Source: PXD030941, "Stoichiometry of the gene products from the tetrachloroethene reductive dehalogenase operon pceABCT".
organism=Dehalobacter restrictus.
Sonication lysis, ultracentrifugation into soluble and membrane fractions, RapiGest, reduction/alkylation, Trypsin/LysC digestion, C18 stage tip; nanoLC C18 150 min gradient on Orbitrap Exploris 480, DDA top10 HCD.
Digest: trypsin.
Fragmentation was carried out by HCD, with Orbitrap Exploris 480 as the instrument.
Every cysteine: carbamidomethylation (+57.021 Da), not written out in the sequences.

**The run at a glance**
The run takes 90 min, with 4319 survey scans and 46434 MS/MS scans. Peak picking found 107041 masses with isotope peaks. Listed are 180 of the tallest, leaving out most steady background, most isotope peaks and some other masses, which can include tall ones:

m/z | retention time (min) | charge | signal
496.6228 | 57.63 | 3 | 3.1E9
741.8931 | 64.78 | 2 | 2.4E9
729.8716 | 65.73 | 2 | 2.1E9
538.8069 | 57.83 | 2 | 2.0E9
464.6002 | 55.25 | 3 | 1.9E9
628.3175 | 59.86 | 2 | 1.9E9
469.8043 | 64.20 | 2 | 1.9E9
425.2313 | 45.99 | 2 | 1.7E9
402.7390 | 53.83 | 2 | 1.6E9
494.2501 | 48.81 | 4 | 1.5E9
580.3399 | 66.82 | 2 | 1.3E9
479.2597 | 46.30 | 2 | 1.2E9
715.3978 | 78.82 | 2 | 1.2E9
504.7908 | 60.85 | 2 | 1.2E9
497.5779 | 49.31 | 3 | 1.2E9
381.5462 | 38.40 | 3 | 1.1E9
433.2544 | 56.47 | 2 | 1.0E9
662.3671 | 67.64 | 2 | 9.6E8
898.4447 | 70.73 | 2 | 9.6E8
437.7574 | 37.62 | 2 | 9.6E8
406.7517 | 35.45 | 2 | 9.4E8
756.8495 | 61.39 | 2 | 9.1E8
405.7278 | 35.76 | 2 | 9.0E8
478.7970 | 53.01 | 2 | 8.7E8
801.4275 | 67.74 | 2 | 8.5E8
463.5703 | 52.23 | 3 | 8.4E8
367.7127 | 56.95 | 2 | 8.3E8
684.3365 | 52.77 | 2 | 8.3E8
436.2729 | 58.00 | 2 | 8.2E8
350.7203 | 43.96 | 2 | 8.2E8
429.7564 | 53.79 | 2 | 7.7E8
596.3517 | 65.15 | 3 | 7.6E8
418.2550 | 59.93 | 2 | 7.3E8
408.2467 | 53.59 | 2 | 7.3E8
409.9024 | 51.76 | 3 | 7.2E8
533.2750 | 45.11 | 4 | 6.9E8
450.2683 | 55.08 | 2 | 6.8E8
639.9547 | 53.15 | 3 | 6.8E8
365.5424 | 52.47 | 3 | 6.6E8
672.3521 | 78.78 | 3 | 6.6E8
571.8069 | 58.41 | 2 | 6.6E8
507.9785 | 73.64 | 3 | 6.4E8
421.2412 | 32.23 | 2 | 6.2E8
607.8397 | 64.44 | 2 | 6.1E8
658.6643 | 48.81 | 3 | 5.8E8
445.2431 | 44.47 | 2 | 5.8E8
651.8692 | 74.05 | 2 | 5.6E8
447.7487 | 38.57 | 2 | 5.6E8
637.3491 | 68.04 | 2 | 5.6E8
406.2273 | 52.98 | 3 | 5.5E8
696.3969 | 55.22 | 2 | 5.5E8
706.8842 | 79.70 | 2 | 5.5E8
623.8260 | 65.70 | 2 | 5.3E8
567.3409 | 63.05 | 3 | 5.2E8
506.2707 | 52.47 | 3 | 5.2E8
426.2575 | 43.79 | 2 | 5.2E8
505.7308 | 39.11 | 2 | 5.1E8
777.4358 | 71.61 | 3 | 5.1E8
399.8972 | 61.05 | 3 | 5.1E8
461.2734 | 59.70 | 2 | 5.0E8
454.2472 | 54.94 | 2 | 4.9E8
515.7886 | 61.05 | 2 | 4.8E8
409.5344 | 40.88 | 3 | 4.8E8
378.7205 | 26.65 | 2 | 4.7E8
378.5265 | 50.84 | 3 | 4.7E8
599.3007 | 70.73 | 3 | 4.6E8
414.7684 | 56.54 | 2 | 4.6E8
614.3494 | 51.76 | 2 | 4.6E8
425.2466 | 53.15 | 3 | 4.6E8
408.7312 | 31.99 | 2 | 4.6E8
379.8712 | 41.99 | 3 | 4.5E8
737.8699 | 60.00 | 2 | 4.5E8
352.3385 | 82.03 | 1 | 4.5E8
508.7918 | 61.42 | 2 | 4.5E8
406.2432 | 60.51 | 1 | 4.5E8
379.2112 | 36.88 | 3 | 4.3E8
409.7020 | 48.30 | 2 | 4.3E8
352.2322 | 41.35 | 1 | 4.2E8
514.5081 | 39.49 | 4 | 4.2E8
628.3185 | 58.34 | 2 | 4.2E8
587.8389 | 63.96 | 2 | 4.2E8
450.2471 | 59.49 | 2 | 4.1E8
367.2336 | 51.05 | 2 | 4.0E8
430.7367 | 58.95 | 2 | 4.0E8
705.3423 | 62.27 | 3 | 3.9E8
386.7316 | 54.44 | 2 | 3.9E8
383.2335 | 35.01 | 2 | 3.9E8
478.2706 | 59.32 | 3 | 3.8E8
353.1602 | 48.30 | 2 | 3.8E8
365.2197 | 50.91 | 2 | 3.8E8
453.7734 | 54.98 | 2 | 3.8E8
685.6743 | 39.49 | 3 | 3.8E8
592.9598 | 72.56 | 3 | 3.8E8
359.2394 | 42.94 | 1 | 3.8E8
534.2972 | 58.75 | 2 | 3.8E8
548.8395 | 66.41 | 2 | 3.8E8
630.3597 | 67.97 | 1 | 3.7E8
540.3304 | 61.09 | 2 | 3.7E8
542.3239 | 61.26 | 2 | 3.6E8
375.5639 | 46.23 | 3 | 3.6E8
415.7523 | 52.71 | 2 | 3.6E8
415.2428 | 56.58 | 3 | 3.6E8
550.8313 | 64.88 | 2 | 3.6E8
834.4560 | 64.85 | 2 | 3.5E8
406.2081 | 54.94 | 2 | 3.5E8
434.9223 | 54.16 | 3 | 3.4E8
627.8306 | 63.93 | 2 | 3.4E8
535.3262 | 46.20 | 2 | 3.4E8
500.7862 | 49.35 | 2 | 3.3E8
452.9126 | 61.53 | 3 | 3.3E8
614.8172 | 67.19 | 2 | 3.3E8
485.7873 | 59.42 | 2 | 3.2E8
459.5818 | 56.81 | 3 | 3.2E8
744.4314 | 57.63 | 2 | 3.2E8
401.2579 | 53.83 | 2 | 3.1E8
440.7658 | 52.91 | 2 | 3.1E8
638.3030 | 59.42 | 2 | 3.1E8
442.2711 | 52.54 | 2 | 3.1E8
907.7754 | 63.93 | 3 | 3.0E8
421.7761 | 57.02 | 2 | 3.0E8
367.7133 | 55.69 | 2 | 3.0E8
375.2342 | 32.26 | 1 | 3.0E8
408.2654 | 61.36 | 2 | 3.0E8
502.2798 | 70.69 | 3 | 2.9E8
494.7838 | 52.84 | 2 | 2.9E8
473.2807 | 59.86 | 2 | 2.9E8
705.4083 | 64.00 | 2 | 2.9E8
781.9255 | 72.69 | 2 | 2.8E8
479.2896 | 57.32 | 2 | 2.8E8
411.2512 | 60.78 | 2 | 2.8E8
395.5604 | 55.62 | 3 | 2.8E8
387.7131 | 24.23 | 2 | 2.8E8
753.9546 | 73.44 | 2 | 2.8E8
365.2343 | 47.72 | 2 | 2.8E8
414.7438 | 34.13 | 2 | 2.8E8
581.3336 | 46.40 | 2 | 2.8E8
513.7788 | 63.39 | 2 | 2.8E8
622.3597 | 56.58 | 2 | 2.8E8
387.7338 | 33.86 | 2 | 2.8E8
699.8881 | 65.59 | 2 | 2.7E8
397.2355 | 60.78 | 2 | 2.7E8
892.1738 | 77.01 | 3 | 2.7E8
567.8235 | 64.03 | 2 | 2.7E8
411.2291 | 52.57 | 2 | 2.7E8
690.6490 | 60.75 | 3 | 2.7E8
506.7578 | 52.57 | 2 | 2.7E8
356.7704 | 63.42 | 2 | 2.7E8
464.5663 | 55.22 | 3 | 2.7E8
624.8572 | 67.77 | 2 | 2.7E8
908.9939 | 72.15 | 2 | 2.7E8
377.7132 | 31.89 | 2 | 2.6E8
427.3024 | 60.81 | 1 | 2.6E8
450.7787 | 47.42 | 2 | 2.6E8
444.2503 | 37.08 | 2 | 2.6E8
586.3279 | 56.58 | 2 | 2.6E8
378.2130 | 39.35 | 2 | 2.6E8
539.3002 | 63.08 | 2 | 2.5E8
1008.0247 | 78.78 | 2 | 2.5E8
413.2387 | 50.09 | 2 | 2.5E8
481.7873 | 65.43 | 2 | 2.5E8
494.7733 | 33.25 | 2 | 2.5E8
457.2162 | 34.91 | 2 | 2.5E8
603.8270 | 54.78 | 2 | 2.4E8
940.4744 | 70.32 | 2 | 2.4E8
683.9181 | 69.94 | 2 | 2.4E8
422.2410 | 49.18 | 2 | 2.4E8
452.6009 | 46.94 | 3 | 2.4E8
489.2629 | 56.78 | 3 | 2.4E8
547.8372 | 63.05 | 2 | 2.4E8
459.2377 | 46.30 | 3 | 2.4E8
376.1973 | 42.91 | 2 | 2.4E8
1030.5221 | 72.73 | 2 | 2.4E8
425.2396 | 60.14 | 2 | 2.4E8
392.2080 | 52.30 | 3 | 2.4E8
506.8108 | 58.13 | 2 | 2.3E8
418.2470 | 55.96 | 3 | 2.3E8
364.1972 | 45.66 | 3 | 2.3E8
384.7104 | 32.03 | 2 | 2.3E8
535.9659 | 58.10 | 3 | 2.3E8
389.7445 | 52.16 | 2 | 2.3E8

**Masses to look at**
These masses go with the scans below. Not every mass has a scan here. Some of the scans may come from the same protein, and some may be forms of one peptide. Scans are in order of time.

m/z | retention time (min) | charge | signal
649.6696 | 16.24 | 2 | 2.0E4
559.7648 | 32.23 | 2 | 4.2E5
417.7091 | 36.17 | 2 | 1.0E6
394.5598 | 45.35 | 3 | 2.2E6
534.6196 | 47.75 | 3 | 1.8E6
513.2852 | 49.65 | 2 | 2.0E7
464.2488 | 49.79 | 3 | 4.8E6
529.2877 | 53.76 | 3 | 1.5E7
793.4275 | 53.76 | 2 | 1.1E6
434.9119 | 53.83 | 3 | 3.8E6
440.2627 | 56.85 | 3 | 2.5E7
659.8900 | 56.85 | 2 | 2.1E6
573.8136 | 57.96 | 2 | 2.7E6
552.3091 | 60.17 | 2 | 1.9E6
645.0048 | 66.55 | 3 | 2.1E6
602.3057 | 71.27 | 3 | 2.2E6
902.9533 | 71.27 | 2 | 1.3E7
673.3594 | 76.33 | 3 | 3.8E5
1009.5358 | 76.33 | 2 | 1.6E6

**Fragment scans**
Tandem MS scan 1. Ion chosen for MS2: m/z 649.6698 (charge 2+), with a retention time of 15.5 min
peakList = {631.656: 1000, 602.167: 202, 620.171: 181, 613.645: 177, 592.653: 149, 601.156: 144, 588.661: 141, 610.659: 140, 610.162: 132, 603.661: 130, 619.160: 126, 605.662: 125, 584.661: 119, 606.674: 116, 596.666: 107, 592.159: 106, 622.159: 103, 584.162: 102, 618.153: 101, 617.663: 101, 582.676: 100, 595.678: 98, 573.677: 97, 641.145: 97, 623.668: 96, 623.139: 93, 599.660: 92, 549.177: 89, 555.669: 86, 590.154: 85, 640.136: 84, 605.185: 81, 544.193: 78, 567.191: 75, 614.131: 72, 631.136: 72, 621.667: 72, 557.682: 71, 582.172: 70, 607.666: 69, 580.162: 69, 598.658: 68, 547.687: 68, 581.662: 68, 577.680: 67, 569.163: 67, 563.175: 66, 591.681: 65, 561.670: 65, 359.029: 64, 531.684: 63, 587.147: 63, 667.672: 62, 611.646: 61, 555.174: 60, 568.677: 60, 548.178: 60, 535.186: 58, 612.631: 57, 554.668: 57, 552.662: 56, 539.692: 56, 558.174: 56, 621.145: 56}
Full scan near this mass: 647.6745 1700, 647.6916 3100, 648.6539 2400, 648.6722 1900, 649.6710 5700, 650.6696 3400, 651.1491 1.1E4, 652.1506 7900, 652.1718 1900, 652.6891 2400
Matched peaks: no ion series assigned
Best match: none found

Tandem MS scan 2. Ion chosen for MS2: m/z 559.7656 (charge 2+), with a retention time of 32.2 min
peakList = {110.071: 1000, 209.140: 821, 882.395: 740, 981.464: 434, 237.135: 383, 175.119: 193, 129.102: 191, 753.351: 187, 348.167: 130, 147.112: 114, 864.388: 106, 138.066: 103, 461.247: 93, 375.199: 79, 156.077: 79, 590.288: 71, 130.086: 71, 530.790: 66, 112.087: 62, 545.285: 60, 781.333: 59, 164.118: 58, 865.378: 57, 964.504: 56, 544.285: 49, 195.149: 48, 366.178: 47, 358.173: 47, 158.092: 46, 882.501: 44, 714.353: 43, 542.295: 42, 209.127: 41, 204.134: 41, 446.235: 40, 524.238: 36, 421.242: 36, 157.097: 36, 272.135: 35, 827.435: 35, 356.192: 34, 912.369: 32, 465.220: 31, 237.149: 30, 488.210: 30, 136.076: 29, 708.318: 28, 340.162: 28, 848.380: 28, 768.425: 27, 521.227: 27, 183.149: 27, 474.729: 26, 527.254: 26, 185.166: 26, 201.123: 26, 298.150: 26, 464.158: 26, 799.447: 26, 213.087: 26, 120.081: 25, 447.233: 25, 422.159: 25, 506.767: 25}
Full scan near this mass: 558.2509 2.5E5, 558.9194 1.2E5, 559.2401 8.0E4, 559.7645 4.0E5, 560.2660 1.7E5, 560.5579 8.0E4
Matched peaks:
110.071 → imm(H)
112.087 → imm(R-NH3)
136.076 → imm(Y)
158.092 → y(1)-NH3+
175.119 → y(1)+
209.140 → a(2)+
237.135 → b(2)+
272.135 → y(2)-NH3+
348.167 → b(3)-H2O+
366.178 → b(3)+
422.159 → internal EYE
461.247 → y(4)+
521.227 → internal VEYE
590.288 → y(5)+
753.351 → y(6)+
864.388 → y(7)-H2O+
882.395 → y(7)+
981.464 → y(8)+
Best match: HVEYETANR
How sure: 99%
Lower-ranked matches: none found

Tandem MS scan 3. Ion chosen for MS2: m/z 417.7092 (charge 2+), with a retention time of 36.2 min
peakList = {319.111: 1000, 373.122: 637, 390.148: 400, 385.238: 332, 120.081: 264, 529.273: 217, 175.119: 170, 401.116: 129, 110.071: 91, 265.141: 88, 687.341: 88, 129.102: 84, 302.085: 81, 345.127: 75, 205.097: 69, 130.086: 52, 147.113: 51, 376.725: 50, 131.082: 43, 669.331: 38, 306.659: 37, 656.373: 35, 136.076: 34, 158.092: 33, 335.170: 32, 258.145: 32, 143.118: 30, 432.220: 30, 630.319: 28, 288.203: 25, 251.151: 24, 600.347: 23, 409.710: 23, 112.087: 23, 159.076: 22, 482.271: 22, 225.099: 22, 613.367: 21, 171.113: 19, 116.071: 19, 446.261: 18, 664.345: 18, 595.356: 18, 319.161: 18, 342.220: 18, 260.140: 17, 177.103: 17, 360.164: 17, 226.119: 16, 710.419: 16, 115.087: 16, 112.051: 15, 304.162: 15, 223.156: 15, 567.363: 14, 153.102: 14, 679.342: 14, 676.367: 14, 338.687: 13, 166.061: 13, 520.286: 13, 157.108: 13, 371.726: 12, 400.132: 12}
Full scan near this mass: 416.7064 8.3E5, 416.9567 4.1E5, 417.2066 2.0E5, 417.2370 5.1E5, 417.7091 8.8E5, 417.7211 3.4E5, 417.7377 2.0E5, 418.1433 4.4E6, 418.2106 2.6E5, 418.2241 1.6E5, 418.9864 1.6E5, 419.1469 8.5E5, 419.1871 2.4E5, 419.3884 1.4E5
Matched peaks:
112.087 → imm(R-NH3)
120.081 → imm(F)
157.108 → y(1)-H2O+
158.092 → y(1)-NH3+
175.119 → y(1)+
177.103 → a(2)+
205.097 → b(2)+
265.141 → y(4)++
304.162 → y(2)+
306.659 → y(5)-H2O++
335.170 → y(6)-H2O++
432.220 → y(3)+
529.273 → y(4)+
630.319 → y(5)+
669.331 → y(6)-H2O+
687.341 → y(6)+
Best match: FGTPQER
How sure: 99%
Lower-ranked matches: none found

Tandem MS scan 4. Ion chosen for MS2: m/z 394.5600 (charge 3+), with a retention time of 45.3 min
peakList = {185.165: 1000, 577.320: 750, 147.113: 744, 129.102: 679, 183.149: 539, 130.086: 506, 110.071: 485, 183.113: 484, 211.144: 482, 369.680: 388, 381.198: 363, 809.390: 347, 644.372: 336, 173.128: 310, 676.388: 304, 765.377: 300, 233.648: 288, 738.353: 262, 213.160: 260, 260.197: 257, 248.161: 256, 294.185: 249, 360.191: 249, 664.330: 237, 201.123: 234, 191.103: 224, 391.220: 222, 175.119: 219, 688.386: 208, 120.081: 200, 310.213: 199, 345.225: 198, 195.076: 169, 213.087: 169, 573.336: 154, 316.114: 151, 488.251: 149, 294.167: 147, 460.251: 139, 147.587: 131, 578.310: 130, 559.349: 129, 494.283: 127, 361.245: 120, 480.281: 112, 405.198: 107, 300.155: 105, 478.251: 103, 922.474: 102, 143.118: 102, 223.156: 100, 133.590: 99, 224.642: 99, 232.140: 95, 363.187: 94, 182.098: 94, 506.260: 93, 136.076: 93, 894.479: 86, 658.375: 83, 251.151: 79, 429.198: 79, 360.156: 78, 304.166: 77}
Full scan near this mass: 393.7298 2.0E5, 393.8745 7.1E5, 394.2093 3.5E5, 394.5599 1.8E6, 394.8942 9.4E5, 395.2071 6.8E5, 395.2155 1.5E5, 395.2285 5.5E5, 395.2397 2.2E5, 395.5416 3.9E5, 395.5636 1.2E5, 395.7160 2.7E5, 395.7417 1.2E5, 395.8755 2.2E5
Matched peaks:
110.071 → imm(H)
129.102 → y(1)-H2O+
130.086 → y(1)-NH3+
147.113 → y(1)+
147.587 → b(2)++
182.098 → b(3)-H2O++
191.103 → b(3)++
260.197 → y(2)+
294.167 → b(2)+
300.155 → internal DAI
316.114 → internal EDA
363.187 → b(3)-H2O+
369.680 → b(6)++
381.198 → b(3)+
405.198 → b(7)++
429.198 → internal LEDA
494.283 → b(4)+
559.349 → y(5)+
688.386 → y(6)+
738.353 → b(6)+
809.390 → b(7)+
894.479 → a(8)+
922.474 → b(8)+
Best match: RHSLEDAIIK
How sure: 99%
Lower-ranked matches: none found

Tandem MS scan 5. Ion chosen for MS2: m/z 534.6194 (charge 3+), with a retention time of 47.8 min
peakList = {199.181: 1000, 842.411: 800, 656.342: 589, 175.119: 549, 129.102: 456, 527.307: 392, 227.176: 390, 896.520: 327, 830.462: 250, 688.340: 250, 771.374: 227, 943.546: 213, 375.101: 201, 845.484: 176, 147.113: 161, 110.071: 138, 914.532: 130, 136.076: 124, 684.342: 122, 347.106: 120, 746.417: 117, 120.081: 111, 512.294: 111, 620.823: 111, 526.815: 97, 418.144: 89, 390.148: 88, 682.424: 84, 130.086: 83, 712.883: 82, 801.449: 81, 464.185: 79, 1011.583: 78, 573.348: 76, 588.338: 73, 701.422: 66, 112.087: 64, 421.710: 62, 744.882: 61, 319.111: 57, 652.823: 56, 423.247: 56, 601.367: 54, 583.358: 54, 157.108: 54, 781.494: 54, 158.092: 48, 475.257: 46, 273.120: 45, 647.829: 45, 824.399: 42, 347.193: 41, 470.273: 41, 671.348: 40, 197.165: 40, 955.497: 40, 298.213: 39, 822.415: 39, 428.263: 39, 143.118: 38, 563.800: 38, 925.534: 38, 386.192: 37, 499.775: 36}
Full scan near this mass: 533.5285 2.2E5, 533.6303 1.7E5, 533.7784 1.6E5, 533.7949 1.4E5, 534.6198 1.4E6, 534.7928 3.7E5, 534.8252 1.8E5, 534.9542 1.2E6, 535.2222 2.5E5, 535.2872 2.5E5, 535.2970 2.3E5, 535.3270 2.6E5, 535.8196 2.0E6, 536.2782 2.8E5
Matched peaks:
112.087 → imm(R-NH3)
157.108 → y(1)-H2O+
158.092 → y(1)-NH3+
175.119 → y(1)+
199.181 → a(2)+
227.176 → b(2)+
298.213 → b(3)+
573.348 → y(4)+
620.823 → y(10)-CH4SO++
652.823 → y(10)++
656.342 → y(11)-CH4SO++
671.348 → y(5)-NH3+
688.340 → y(11)++
712.883 → y(12)-CH4SO++
744.882 → y(12)++
Best match: LIANQM[Oxidation]NIDEIRR
How sure: 99%
Lower-ranked matches: none found

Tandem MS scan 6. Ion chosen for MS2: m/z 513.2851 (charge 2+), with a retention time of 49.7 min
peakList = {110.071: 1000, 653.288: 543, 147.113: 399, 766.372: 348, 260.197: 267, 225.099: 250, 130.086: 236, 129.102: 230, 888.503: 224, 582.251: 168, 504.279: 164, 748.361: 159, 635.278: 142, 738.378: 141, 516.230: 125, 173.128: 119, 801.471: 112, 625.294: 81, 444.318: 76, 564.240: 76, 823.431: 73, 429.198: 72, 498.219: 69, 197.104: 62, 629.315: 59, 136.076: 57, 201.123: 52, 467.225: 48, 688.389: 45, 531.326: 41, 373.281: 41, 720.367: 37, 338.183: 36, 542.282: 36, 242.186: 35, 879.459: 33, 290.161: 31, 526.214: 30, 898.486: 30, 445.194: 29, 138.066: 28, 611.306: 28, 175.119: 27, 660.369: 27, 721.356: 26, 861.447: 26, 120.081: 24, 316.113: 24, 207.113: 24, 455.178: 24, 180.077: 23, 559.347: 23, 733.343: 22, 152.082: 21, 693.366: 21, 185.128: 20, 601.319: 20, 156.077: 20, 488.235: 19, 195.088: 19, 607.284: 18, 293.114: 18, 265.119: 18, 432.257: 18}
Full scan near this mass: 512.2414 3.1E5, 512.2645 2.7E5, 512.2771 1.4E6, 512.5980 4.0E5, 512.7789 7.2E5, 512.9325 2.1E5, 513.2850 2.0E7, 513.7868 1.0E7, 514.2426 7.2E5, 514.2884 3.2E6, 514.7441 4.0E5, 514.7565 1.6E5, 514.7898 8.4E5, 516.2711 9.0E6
Compared with scan 4, this peptide measures about 156.10 Da lighter. Recurring here: scan 4's y(1)+, y(2)+, y(5)+ and y(6)+. Moved by the same mass: that scan's b(3)+ to 225.099 (b(2)+ here), b(4)+ to 338.183 (b(3)+ here), b(6)+ to 582.251 (b(5)+ here), b(7)+ to 653.288 (b(6)+ here), b(8)+ to 766.372 (b(7)+ here).
Matched peaks:
110.071 → imm(H)
129.102 → y(1)-H2O+
130.086 → y(1)-NH3+
147.113 → y(1)+
185.128 → internal AI
197.104 → a(2)+
225.099 → b(2)+
242.186 → y(2)-H2O+
260.197 → y(2)+
316.113 → internal EDA
338.183 → b(3)+
373.281 → y(3)+
429.198 → internal LEDA
444.318 → y(4)+
445.194 → internal SLED
467.225 → b(4)+
504.279 → precursor-H2O++
559.347 → y(5)+
564.240 → b(5)-H2O+
582.251 → b(5)+
625.294 → a(6)+
635.278 → b(6)-H2O+
653.288 → b(6)+
688.389 → y(6)+
738.378 → a(7)+
748.361 → b(7)-H2O+
766.372 → b(7)+
801.471 → y(7)+
861.447 → b(8)-H2O+
879.459 → b(8)+
888.503 → y(8)+
Best match: HSLEDAIIK
How sure: 99%
Lower-ranked matches: none found
Probable co-eluting peptide: TVYEVVTGR, 2+, precursor 512.28. Ions: y(1)+ 175.119, b(2)+ 201.123, y(4)+ 432.257, y(5)+ 531.326, y(6)+ 660.369, y(7)+ 823.431

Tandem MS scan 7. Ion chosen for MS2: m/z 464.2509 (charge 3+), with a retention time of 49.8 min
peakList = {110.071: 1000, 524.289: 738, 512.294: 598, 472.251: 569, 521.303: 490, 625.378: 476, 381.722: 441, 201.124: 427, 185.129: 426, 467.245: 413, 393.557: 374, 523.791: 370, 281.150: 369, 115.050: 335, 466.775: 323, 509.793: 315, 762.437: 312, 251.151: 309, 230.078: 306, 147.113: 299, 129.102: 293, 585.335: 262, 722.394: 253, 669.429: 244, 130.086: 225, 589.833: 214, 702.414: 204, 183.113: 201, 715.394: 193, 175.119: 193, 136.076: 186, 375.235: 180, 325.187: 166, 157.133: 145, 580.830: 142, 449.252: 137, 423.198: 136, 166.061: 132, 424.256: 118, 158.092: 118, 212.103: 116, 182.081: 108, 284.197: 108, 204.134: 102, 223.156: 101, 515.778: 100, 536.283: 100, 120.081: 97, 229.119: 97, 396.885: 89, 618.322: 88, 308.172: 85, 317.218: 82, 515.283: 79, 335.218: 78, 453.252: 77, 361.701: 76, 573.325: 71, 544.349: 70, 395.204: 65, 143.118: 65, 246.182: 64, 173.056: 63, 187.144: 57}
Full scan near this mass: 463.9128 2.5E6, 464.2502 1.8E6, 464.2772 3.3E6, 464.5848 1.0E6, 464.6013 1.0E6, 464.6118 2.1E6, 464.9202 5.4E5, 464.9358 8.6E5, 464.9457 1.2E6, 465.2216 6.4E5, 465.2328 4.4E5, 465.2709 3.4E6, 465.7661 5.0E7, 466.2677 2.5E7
Matched peaks:
110.071 → imm(H)
158.092 → y(1)-NH3+
175.119 → y(1)+
393.557 → y(10)+++
521.303 → y(9)++
589.833 → y(10)++
715.394 → y(6)+
Best match: DPHGLRPLCIGR
How sure: 90%
Lower-ranked matches: none found
Probable co-eluting peptide: RLSDIHPNIVVK, 3+, precursor 464.28. Ions: y(1)+ 147.113, y(2)+ 246.182, b(4)+ 472.251, b(5)+ 585.335, y(6)+ 669.429, b(6)+ 722.394

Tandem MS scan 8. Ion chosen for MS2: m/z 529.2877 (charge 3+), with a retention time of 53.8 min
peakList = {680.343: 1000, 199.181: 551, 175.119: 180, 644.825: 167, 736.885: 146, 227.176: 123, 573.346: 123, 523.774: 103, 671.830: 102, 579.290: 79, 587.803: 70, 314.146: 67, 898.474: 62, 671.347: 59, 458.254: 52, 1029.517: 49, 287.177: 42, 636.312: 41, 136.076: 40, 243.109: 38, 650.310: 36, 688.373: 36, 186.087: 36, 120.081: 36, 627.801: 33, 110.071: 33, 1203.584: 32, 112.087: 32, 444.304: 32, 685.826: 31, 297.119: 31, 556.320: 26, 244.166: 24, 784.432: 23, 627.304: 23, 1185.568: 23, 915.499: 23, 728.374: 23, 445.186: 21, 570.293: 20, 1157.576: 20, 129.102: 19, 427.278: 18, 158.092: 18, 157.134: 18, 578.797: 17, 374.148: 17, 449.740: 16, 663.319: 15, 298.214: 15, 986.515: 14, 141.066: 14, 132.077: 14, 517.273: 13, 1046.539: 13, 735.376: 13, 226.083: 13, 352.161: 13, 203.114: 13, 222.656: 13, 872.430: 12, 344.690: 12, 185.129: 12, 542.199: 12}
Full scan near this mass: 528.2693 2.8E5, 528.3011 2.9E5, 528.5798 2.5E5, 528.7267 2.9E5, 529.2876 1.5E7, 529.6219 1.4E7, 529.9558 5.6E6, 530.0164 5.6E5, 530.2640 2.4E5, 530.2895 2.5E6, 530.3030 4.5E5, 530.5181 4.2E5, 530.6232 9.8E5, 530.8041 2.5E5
Relative to scan 5, this peptide measures about 16.00 Da lighter. The peaks in common include scan 5's b(2)+, b(3)+, y(1)+ and y(4)+. Moved by the same mass, divided by the ion's charge: scan 5's y(10)++ to 644.825, y(11)++ to 680.343, y(12)++ to 736.885.
Matched peaks:
112.087 → imm(R-NH3)
157.134 → internal IA-CO
158.092 → y(1)-NH3+
175.119 → y(1)+
185.129 → internal IA
186.087 → internal AN
199.181 → a(2)+
222.656 → y(3)++
227.176 → b(2)+
243.109 → internal NQ
287.177 → y(4)++
298.214 → b(3)+
314.146 → internal ANQ
344.690 → y(5)++
374.148 → internal NQM
427.278 → y(3)-NH3+
444.304 → y(3)+
445.186 → internal ANQM
449.740 → y(7)-NH3++
458.254 → y(7)++
523.774 → y(8)++
556.320 → y(4)-NH3+
573.346 → y(4)+
578.797 → y(9)-H2O++
579.290 → y(9)-NH3++
587.803 → y(9)++
636.312 → y(10)-NH3++
644.825 → y(10)++
671.830 → y(11)-NH3++
680.343 → y(11)++
688.373 → y(5)+
728.374 → y(12)-NH3++
736.885 → y(12)++
784.432 → y(6)-NH3+
898.474 → b(8)+
915.499 → y(7)+
1029.517 → y(8)-NH3+
1046.539 → y(8)+
1157.576 → y(9)-NH3+
Best match: LIANQMNIDEIRR
How sure: 99%
Lower-ranked matches: none found

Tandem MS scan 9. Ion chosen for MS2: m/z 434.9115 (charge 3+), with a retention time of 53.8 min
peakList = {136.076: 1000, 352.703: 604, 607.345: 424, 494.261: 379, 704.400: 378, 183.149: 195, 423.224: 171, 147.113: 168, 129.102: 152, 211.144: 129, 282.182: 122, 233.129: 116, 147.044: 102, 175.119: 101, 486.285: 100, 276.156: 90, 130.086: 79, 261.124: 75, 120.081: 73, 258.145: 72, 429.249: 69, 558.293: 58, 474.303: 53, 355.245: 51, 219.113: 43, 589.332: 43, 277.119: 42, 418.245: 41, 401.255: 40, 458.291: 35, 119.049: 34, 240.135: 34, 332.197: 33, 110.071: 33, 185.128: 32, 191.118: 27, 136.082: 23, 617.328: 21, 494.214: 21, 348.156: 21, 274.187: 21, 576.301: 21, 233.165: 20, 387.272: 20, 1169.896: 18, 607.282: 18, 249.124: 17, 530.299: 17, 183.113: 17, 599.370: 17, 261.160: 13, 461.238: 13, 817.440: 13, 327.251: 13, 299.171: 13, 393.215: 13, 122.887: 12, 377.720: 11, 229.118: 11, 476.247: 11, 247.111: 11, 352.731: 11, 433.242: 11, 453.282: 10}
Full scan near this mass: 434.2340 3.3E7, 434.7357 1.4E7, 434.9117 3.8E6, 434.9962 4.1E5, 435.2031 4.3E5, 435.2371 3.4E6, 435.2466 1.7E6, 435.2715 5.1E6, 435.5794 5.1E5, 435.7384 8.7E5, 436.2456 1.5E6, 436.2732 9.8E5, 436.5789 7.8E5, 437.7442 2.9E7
Matched peaks:
120.081 → b(2)-NH3++
175.119 → y(1)+
274.187 → y(2)+
327.251 → a(3)+
355.245 → b(3)+
387.272 → y(3)+
458.291 → a(4)+
474.303 → y(4)+
486.285 → b(4)+
589.332 → y(5)+
599.370 → b(5)+
817.440 → y(7)+
Best match: RVVMIDDSIVR
How sure: 90%
Lower-ranked matches: none found
Probable co-eluting peptide: YPLAFEK, 2+, precursor 434.23. Ions: y(1)+ 147.113, b(2)+ 261.124, y(2)+ 276.156, y(3)+ 423.224, y(4)+ 494.261, y(5)+ 607.345, y(6)+ 704.400

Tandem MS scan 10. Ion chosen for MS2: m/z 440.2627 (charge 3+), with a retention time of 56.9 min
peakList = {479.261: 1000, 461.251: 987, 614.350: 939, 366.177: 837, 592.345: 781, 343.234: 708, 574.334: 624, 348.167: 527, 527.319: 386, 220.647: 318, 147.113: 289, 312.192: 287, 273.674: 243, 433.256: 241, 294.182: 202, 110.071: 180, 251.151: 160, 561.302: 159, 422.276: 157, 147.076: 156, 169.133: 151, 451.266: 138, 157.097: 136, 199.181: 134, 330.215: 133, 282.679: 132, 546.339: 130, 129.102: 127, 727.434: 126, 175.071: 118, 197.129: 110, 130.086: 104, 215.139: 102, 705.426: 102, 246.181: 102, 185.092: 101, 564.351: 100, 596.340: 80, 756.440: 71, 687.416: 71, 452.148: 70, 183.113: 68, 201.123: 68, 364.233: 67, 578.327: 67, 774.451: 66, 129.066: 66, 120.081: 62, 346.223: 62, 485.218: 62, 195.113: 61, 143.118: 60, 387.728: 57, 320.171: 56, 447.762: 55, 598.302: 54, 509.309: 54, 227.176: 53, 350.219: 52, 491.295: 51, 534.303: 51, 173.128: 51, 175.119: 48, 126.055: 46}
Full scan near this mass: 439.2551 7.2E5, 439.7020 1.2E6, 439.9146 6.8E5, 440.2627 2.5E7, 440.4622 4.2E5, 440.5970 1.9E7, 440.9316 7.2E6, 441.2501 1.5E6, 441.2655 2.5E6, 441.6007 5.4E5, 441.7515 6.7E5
Matched peaks:
110.071 → imm(H)
129.102 → y(1)-H2O+
130.086 → y(1)-NH3+
147.076 → internal SS-CO
147.113 → y(1)+
157.097 → internal SP-CO
169.133 → internal PV-CO
175.071 → internal SS
185.092 → internal SP
195.113 → internal PP
197.129 → internal PV
199.181 → internal LL-CO
201.123 → a(2)+
220.647 → y(4)++
227.176 → internal LL
246.181 → y(2)+
251.151 → internal HL
294.182 → internal PPV
343.234 → y(3)+
348.167 → b(3)-H2O+
350.219 → internal VHL
364.233 → internal HLL
366.177 → b(3)+
387.728 → b(7)-H2O++
422.276 → y(4)-H2O+
451.266 → a(4)+
461.251 → b(4)-H2O+
479.261 → b(4)+
509.309 → y(5)-H2O+
527.319 → y(5)+
564.351 → a(5)+
574.334 → b(5)-H2O+
592.345 → b(5)+
596.340 → y(6)-H2O+
614.350 → y(6)+
687.416 → b(6)-H2O+
705.426 → b(6)+
727.434 → y(7)+
774.451 → b(7)-H2O+
Best match: EVHLLISSPPVK
How sure: 99%
Lower-ranked matches: none found

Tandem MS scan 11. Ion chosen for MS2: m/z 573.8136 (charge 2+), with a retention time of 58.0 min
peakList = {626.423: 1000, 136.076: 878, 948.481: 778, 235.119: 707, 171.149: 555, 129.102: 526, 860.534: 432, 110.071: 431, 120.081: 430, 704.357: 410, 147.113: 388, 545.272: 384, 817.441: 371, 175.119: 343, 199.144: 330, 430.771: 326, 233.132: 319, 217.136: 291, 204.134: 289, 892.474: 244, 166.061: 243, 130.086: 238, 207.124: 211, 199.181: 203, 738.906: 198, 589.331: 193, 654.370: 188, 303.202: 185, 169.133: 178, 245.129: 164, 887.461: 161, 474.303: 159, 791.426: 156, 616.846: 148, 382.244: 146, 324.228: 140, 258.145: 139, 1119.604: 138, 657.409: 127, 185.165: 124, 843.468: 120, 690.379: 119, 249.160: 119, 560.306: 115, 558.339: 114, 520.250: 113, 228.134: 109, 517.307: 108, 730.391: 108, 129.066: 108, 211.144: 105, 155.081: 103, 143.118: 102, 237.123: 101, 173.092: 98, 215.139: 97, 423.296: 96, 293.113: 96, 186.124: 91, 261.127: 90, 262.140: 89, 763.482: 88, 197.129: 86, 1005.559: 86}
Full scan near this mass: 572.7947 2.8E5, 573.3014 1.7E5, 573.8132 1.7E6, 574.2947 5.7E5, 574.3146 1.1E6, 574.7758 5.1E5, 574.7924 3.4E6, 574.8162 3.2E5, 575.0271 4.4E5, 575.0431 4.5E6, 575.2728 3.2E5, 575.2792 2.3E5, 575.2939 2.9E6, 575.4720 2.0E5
Compared with scan 9, the neutral mass is about 156.10 Da lighter. Recurring here: scan 9's y(1)+, y(4)+, y(5)+ and y(7)+. Shifted by that mass: that scan's b(3)+ to 199.144 (b(2)+ here).
Matched peaks:
171.149 → a(2)+
175.119 → y(1)+
199.144 → b(2)+
474.303 → y(4)+
589.331 → y(5)+
704.357 → y(6)+
817.441 → y(7)+
948.481 → y(8)+
Best match: VVMIDDSIVR
How sure: 99%
Lower-ranked matches: none found
Probable co-eluting peptide: EAYEAGAQPFLNITHHTLQR, 4+, precursor 574.79. Ions: y(4)+ 517.307, y(5)+ 654.370, y(6)+ 791.426, y(7)+ 892.474, y(8)+ 1005.559, y(9)+ 1119.604

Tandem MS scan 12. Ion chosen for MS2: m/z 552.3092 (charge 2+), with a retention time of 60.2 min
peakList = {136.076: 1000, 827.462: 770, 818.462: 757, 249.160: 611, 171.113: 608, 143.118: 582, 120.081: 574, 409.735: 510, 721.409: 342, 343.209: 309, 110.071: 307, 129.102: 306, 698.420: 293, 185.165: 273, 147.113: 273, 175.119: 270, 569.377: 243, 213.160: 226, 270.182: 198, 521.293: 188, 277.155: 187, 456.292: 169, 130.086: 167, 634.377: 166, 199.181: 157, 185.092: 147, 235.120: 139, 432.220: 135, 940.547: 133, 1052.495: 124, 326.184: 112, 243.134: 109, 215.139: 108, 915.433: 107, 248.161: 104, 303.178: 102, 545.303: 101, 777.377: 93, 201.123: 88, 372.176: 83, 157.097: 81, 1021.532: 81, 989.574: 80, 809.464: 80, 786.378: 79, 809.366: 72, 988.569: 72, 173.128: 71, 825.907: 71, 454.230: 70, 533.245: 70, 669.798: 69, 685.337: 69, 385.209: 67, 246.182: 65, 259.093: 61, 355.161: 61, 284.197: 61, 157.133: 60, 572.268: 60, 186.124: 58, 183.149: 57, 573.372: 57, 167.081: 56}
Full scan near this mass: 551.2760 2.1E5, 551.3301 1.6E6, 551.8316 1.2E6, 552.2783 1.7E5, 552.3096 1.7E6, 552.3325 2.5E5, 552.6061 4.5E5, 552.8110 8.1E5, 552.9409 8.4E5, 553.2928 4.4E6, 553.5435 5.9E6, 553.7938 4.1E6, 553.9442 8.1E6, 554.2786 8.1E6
Matched peaks:
136.076 → imm(Y)
175.119 → y(1)+
249.160 → a(2)+
277.155 → b(2)+
326.184 → y(3)-NH3+
343.209 → y(3)+
372.176 → internal LEE
456.292 → y(4)+
569.377 → y(5)+
698.420 → y(6)+
827.462 → y(7)+
940.547 → y(8)+
Best match: YLEELLPAR
How sure: 99%
Lower-ranked matches: none found
Probable co-eluting peptide: LGLPSISSVTK, 2+, precursor 551.33. Ions: y(1)+ 147.113, b(2)+ 171.113, y(2)+ 248.161, b(3)+ 284.197, y(5)+ 521.293, y(6)+ 634.377, y(7)+ 721.409, y(8)+ 818.462, y(10)+ 988.569

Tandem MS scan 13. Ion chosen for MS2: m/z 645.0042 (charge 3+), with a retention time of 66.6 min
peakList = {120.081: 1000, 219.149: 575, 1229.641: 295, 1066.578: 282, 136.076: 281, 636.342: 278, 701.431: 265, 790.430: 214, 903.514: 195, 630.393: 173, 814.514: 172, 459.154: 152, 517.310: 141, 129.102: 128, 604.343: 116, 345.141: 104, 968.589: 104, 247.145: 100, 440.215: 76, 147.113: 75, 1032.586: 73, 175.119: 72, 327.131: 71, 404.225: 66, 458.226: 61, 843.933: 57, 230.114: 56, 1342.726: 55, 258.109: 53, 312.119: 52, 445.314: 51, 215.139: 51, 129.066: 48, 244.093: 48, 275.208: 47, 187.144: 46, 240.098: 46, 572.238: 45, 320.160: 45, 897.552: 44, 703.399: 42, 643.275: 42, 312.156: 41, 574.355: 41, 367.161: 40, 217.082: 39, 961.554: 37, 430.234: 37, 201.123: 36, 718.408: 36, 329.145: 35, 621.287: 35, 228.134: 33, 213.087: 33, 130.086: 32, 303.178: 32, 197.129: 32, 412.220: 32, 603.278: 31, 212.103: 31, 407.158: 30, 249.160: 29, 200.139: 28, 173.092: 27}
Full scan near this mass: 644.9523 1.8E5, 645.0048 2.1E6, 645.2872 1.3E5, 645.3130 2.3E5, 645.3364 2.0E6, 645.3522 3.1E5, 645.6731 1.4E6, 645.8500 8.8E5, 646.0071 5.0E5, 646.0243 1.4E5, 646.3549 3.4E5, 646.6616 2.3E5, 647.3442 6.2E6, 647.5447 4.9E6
Matched peaks:
120.081 → imm(F)
129.066 → internal GA
129.102 → y(1)-H2O+
130.086 → y(1)-NH3+
136.076 → imm(Y)
147.113 → y(1)+
187.144 → internal TL-CO
197.129 → internal TL-H2O
201.123 → internal LS
215.139 → internal TL
217.082 → internal DT
219.149 → a(2)+
228.134 → internal VGA
244.093 → internal GAD
247.145 → b(2)+
275.208 → y(2)+
345.141 → internal GADT
440.215 → internal LYY
445.314 → y(4)+
574.355 → y(5)+
703.399 → y(6)+
790.430 → y(7)+
843.933 → y(15)++
903.514 → y(8)+
1066.578 → y(9)+
1229.641 → y(10)+
1342.726 → y(11)+
Best match: FVGADTLYYLSEEGLKK
How sure: 99%
Lower-ranked matches: none found
Probable co-eluting peptide: QEAM[Oxidation]LAILTGAR, 2+, precursor 645.35. Ions: y(1)+ 175.119, b(2)+ 258.109, y(3)+ 303.178, b(3)+ 329.145, y(4)+ 404.225, y(5)+ 517.310, y(6)+ 630.393, y(7)+ 701.431, y(8)+ 814.514, y(9)+ 961.554, y(10)+ 1032.586

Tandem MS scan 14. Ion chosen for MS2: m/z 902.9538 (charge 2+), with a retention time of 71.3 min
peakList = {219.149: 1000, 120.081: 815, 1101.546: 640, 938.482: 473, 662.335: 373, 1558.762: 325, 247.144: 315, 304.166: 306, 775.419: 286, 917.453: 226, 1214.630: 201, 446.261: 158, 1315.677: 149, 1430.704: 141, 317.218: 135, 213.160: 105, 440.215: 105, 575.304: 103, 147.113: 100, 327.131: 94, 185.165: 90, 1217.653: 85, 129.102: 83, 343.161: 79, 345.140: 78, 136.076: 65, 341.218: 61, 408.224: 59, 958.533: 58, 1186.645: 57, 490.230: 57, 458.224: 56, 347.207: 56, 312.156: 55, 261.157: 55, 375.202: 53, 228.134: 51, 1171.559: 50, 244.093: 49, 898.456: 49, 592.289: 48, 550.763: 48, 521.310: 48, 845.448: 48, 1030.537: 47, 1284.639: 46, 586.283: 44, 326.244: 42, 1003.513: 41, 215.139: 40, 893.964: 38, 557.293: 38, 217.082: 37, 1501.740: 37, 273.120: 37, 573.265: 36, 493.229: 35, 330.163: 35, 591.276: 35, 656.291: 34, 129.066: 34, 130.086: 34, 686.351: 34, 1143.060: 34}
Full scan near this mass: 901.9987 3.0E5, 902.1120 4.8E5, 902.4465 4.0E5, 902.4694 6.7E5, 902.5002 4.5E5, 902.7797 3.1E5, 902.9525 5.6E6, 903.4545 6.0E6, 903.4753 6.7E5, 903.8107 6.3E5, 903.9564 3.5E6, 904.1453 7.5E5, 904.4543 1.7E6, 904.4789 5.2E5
Against scan 13, the neutral mass is about 128.10 Da lighter. Recurring here: scan 13's b(2)+ and y(1)+. Shifted by that mass: that scan's y(4)+ to 317.218 (y(3)+ here), y(5)+ to 446.261 (y(4)+ here), y(6)+ to 575.304 (y(5)+ here), y(7)+ to 662.335 (y(6)+ here), y(8)+ to 775.419 (y(7)+ here).
Matched peaks:
120.081 → imm(F)
129.066 → internal GA
129.102 → y(1)-H2O+
130.086 → y(1)-NH3+
136.076 → imm(Y)
147.113 → y(1)+
215.139 → internal TL
217.082 → internal DT
219.149 → a(2)+
228.134 → internal VGA
244.093 → internal GAD
247.144 → b(2)+
304.166 → b(3)+
312.156 → internal DTL-H2O
317.218 → y(3)+
327.131 → internal YY
330.163 → internal DTL
343.161 → internal VGAD
345.140 → internal GADT
347.207 → a(4)+
375.202 → b(4)+
440.215 → internal LYY
446.261 → y(4)+
490.230 → b(5)+
493.229 → internal DTLY
557.293 → y(5)-H2O+
573.265 → b(6)-H2O+
575.304 → y(5)+
591.276 → b(6)+
662.335 → y(6)+
686.351 → b(7)-H2O+
775.419 → y(7)+
938.482 → y(8)+
1101.546 → y(9)+
1214.630 → y(10)+
1315.677 → y(11)+
1430.704 → y(12)+
1501.740 → y(13)+
1558.762 → y(14)+
Best match: FVGADTLYYLSEEGLK
How sure: 99%
Lower-ranked matches: none found

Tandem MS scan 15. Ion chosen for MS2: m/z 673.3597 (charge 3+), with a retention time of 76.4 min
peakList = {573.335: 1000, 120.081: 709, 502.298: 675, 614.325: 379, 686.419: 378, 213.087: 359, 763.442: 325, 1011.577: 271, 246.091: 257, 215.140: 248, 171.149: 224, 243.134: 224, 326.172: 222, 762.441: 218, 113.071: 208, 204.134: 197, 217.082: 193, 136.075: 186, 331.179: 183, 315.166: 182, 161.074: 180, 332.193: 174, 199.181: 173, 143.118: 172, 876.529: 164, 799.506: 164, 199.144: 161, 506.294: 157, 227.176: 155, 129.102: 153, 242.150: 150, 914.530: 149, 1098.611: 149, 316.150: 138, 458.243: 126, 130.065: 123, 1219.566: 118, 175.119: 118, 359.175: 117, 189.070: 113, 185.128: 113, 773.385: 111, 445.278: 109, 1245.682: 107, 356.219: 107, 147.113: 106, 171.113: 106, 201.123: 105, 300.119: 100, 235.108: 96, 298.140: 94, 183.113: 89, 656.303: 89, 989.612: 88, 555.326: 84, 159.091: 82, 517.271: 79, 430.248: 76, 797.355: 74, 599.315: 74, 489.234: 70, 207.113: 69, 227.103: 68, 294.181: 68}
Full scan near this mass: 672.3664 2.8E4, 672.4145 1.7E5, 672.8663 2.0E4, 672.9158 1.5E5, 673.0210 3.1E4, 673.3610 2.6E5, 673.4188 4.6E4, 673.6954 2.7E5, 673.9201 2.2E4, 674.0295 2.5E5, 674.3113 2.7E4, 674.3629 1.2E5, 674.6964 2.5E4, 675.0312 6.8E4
Matched peaks:
120.081 → imm(F)
129.102 → y(1)-H2O+
143.118 → internal GL-CO
147.113 → y(1)+
161.074 → a(2)+
171.113 → internal GL
185.128 → internal LA
189.070 → b(2)+
199.181 → internal LL-CO
204.134 → y(2)+
207.113 → internal FS-CO
213.087 → internal PD
217.082 → internal SE
227.176 → internal LL
235.108 → internal FS
242.150 → internal LQ
246.091 → b(3)+
298.140 → internal VSE-H2O
300.119 → internal SPD
315.166 → y(3)-NH3+
316.150 → internal VSE
326.172 → internal PDL
331.179 → a(4)+
332.193 → y(3)+
359.175 → b(4)+
430.248 → a(5)+
445.278 → y(4)+
458.243 → b(5)+
502.298 → y(5)+
506.294 → y(10)++
573.335 → y(6)+
656.303 → b(7)-H2O+
686.419 → y(7)+
773.385 → b(8)+
799.506 → y(8)+
914.530 → y(9)+
1011.577 → y(10)+
1098.611 → y(11)+
1219.566 → b(12)+
1245.682 → y(12)+
Best match: GMGLVSEVFSPDLLAGLQGK
How sure: 99%
Lower-ranked matches: none found

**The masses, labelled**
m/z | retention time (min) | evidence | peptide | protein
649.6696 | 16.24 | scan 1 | unknown | -
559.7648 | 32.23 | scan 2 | HVEYETANR | -
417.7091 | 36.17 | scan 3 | FGTPQER | purF
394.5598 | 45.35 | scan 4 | RHSLEDAIIK | purF
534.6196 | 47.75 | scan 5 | LIANQM[Oxidation]NIDEIRR | purF
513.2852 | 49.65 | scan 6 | HSLEDAIIK | purF
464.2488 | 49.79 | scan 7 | DPHGLRPLCIGR | purF
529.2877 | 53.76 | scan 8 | LIANQMNIDEIRR | purF
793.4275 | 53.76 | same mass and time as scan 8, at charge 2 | LIANQMNIDEIRR | purF
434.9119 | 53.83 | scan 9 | RVVMIDDSIVR | purF
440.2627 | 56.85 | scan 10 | EVHLLISSPPVK | purF
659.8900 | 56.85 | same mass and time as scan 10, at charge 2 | EVHLLISSPPVK | purF
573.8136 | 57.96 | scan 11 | VVMIDDSIVR | purF
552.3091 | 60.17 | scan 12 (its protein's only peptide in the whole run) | YLEELLPAR | trmR (rests on one peptide)
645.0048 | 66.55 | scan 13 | FVGADTLYYLSEEGLKK | purF
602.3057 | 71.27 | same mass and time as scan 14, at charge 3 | FVGADTLYYLSEEGLK | purF
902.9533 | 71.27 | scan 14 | FVGADTLYYLSEEGLK | purF
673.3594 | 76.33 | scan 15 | GMGLVSEVFSPDLLAGLQGK | purF
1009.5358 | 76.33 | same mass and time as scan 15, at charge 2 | GMGLVSEVFSPDLLAGLQGK | purF

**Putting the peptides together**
- Scans 3, 4, 5, 6, 7, 8, 9, 10, 11, 13, 14 and 15: 11 peptides of Amidophosphoribosyltransferase (purF, A0A857DGT2). These scans cover residues 59-78, 152-161, 185-196, 238-244, 352-362, 380-391 and 406-435 of its 466 residues.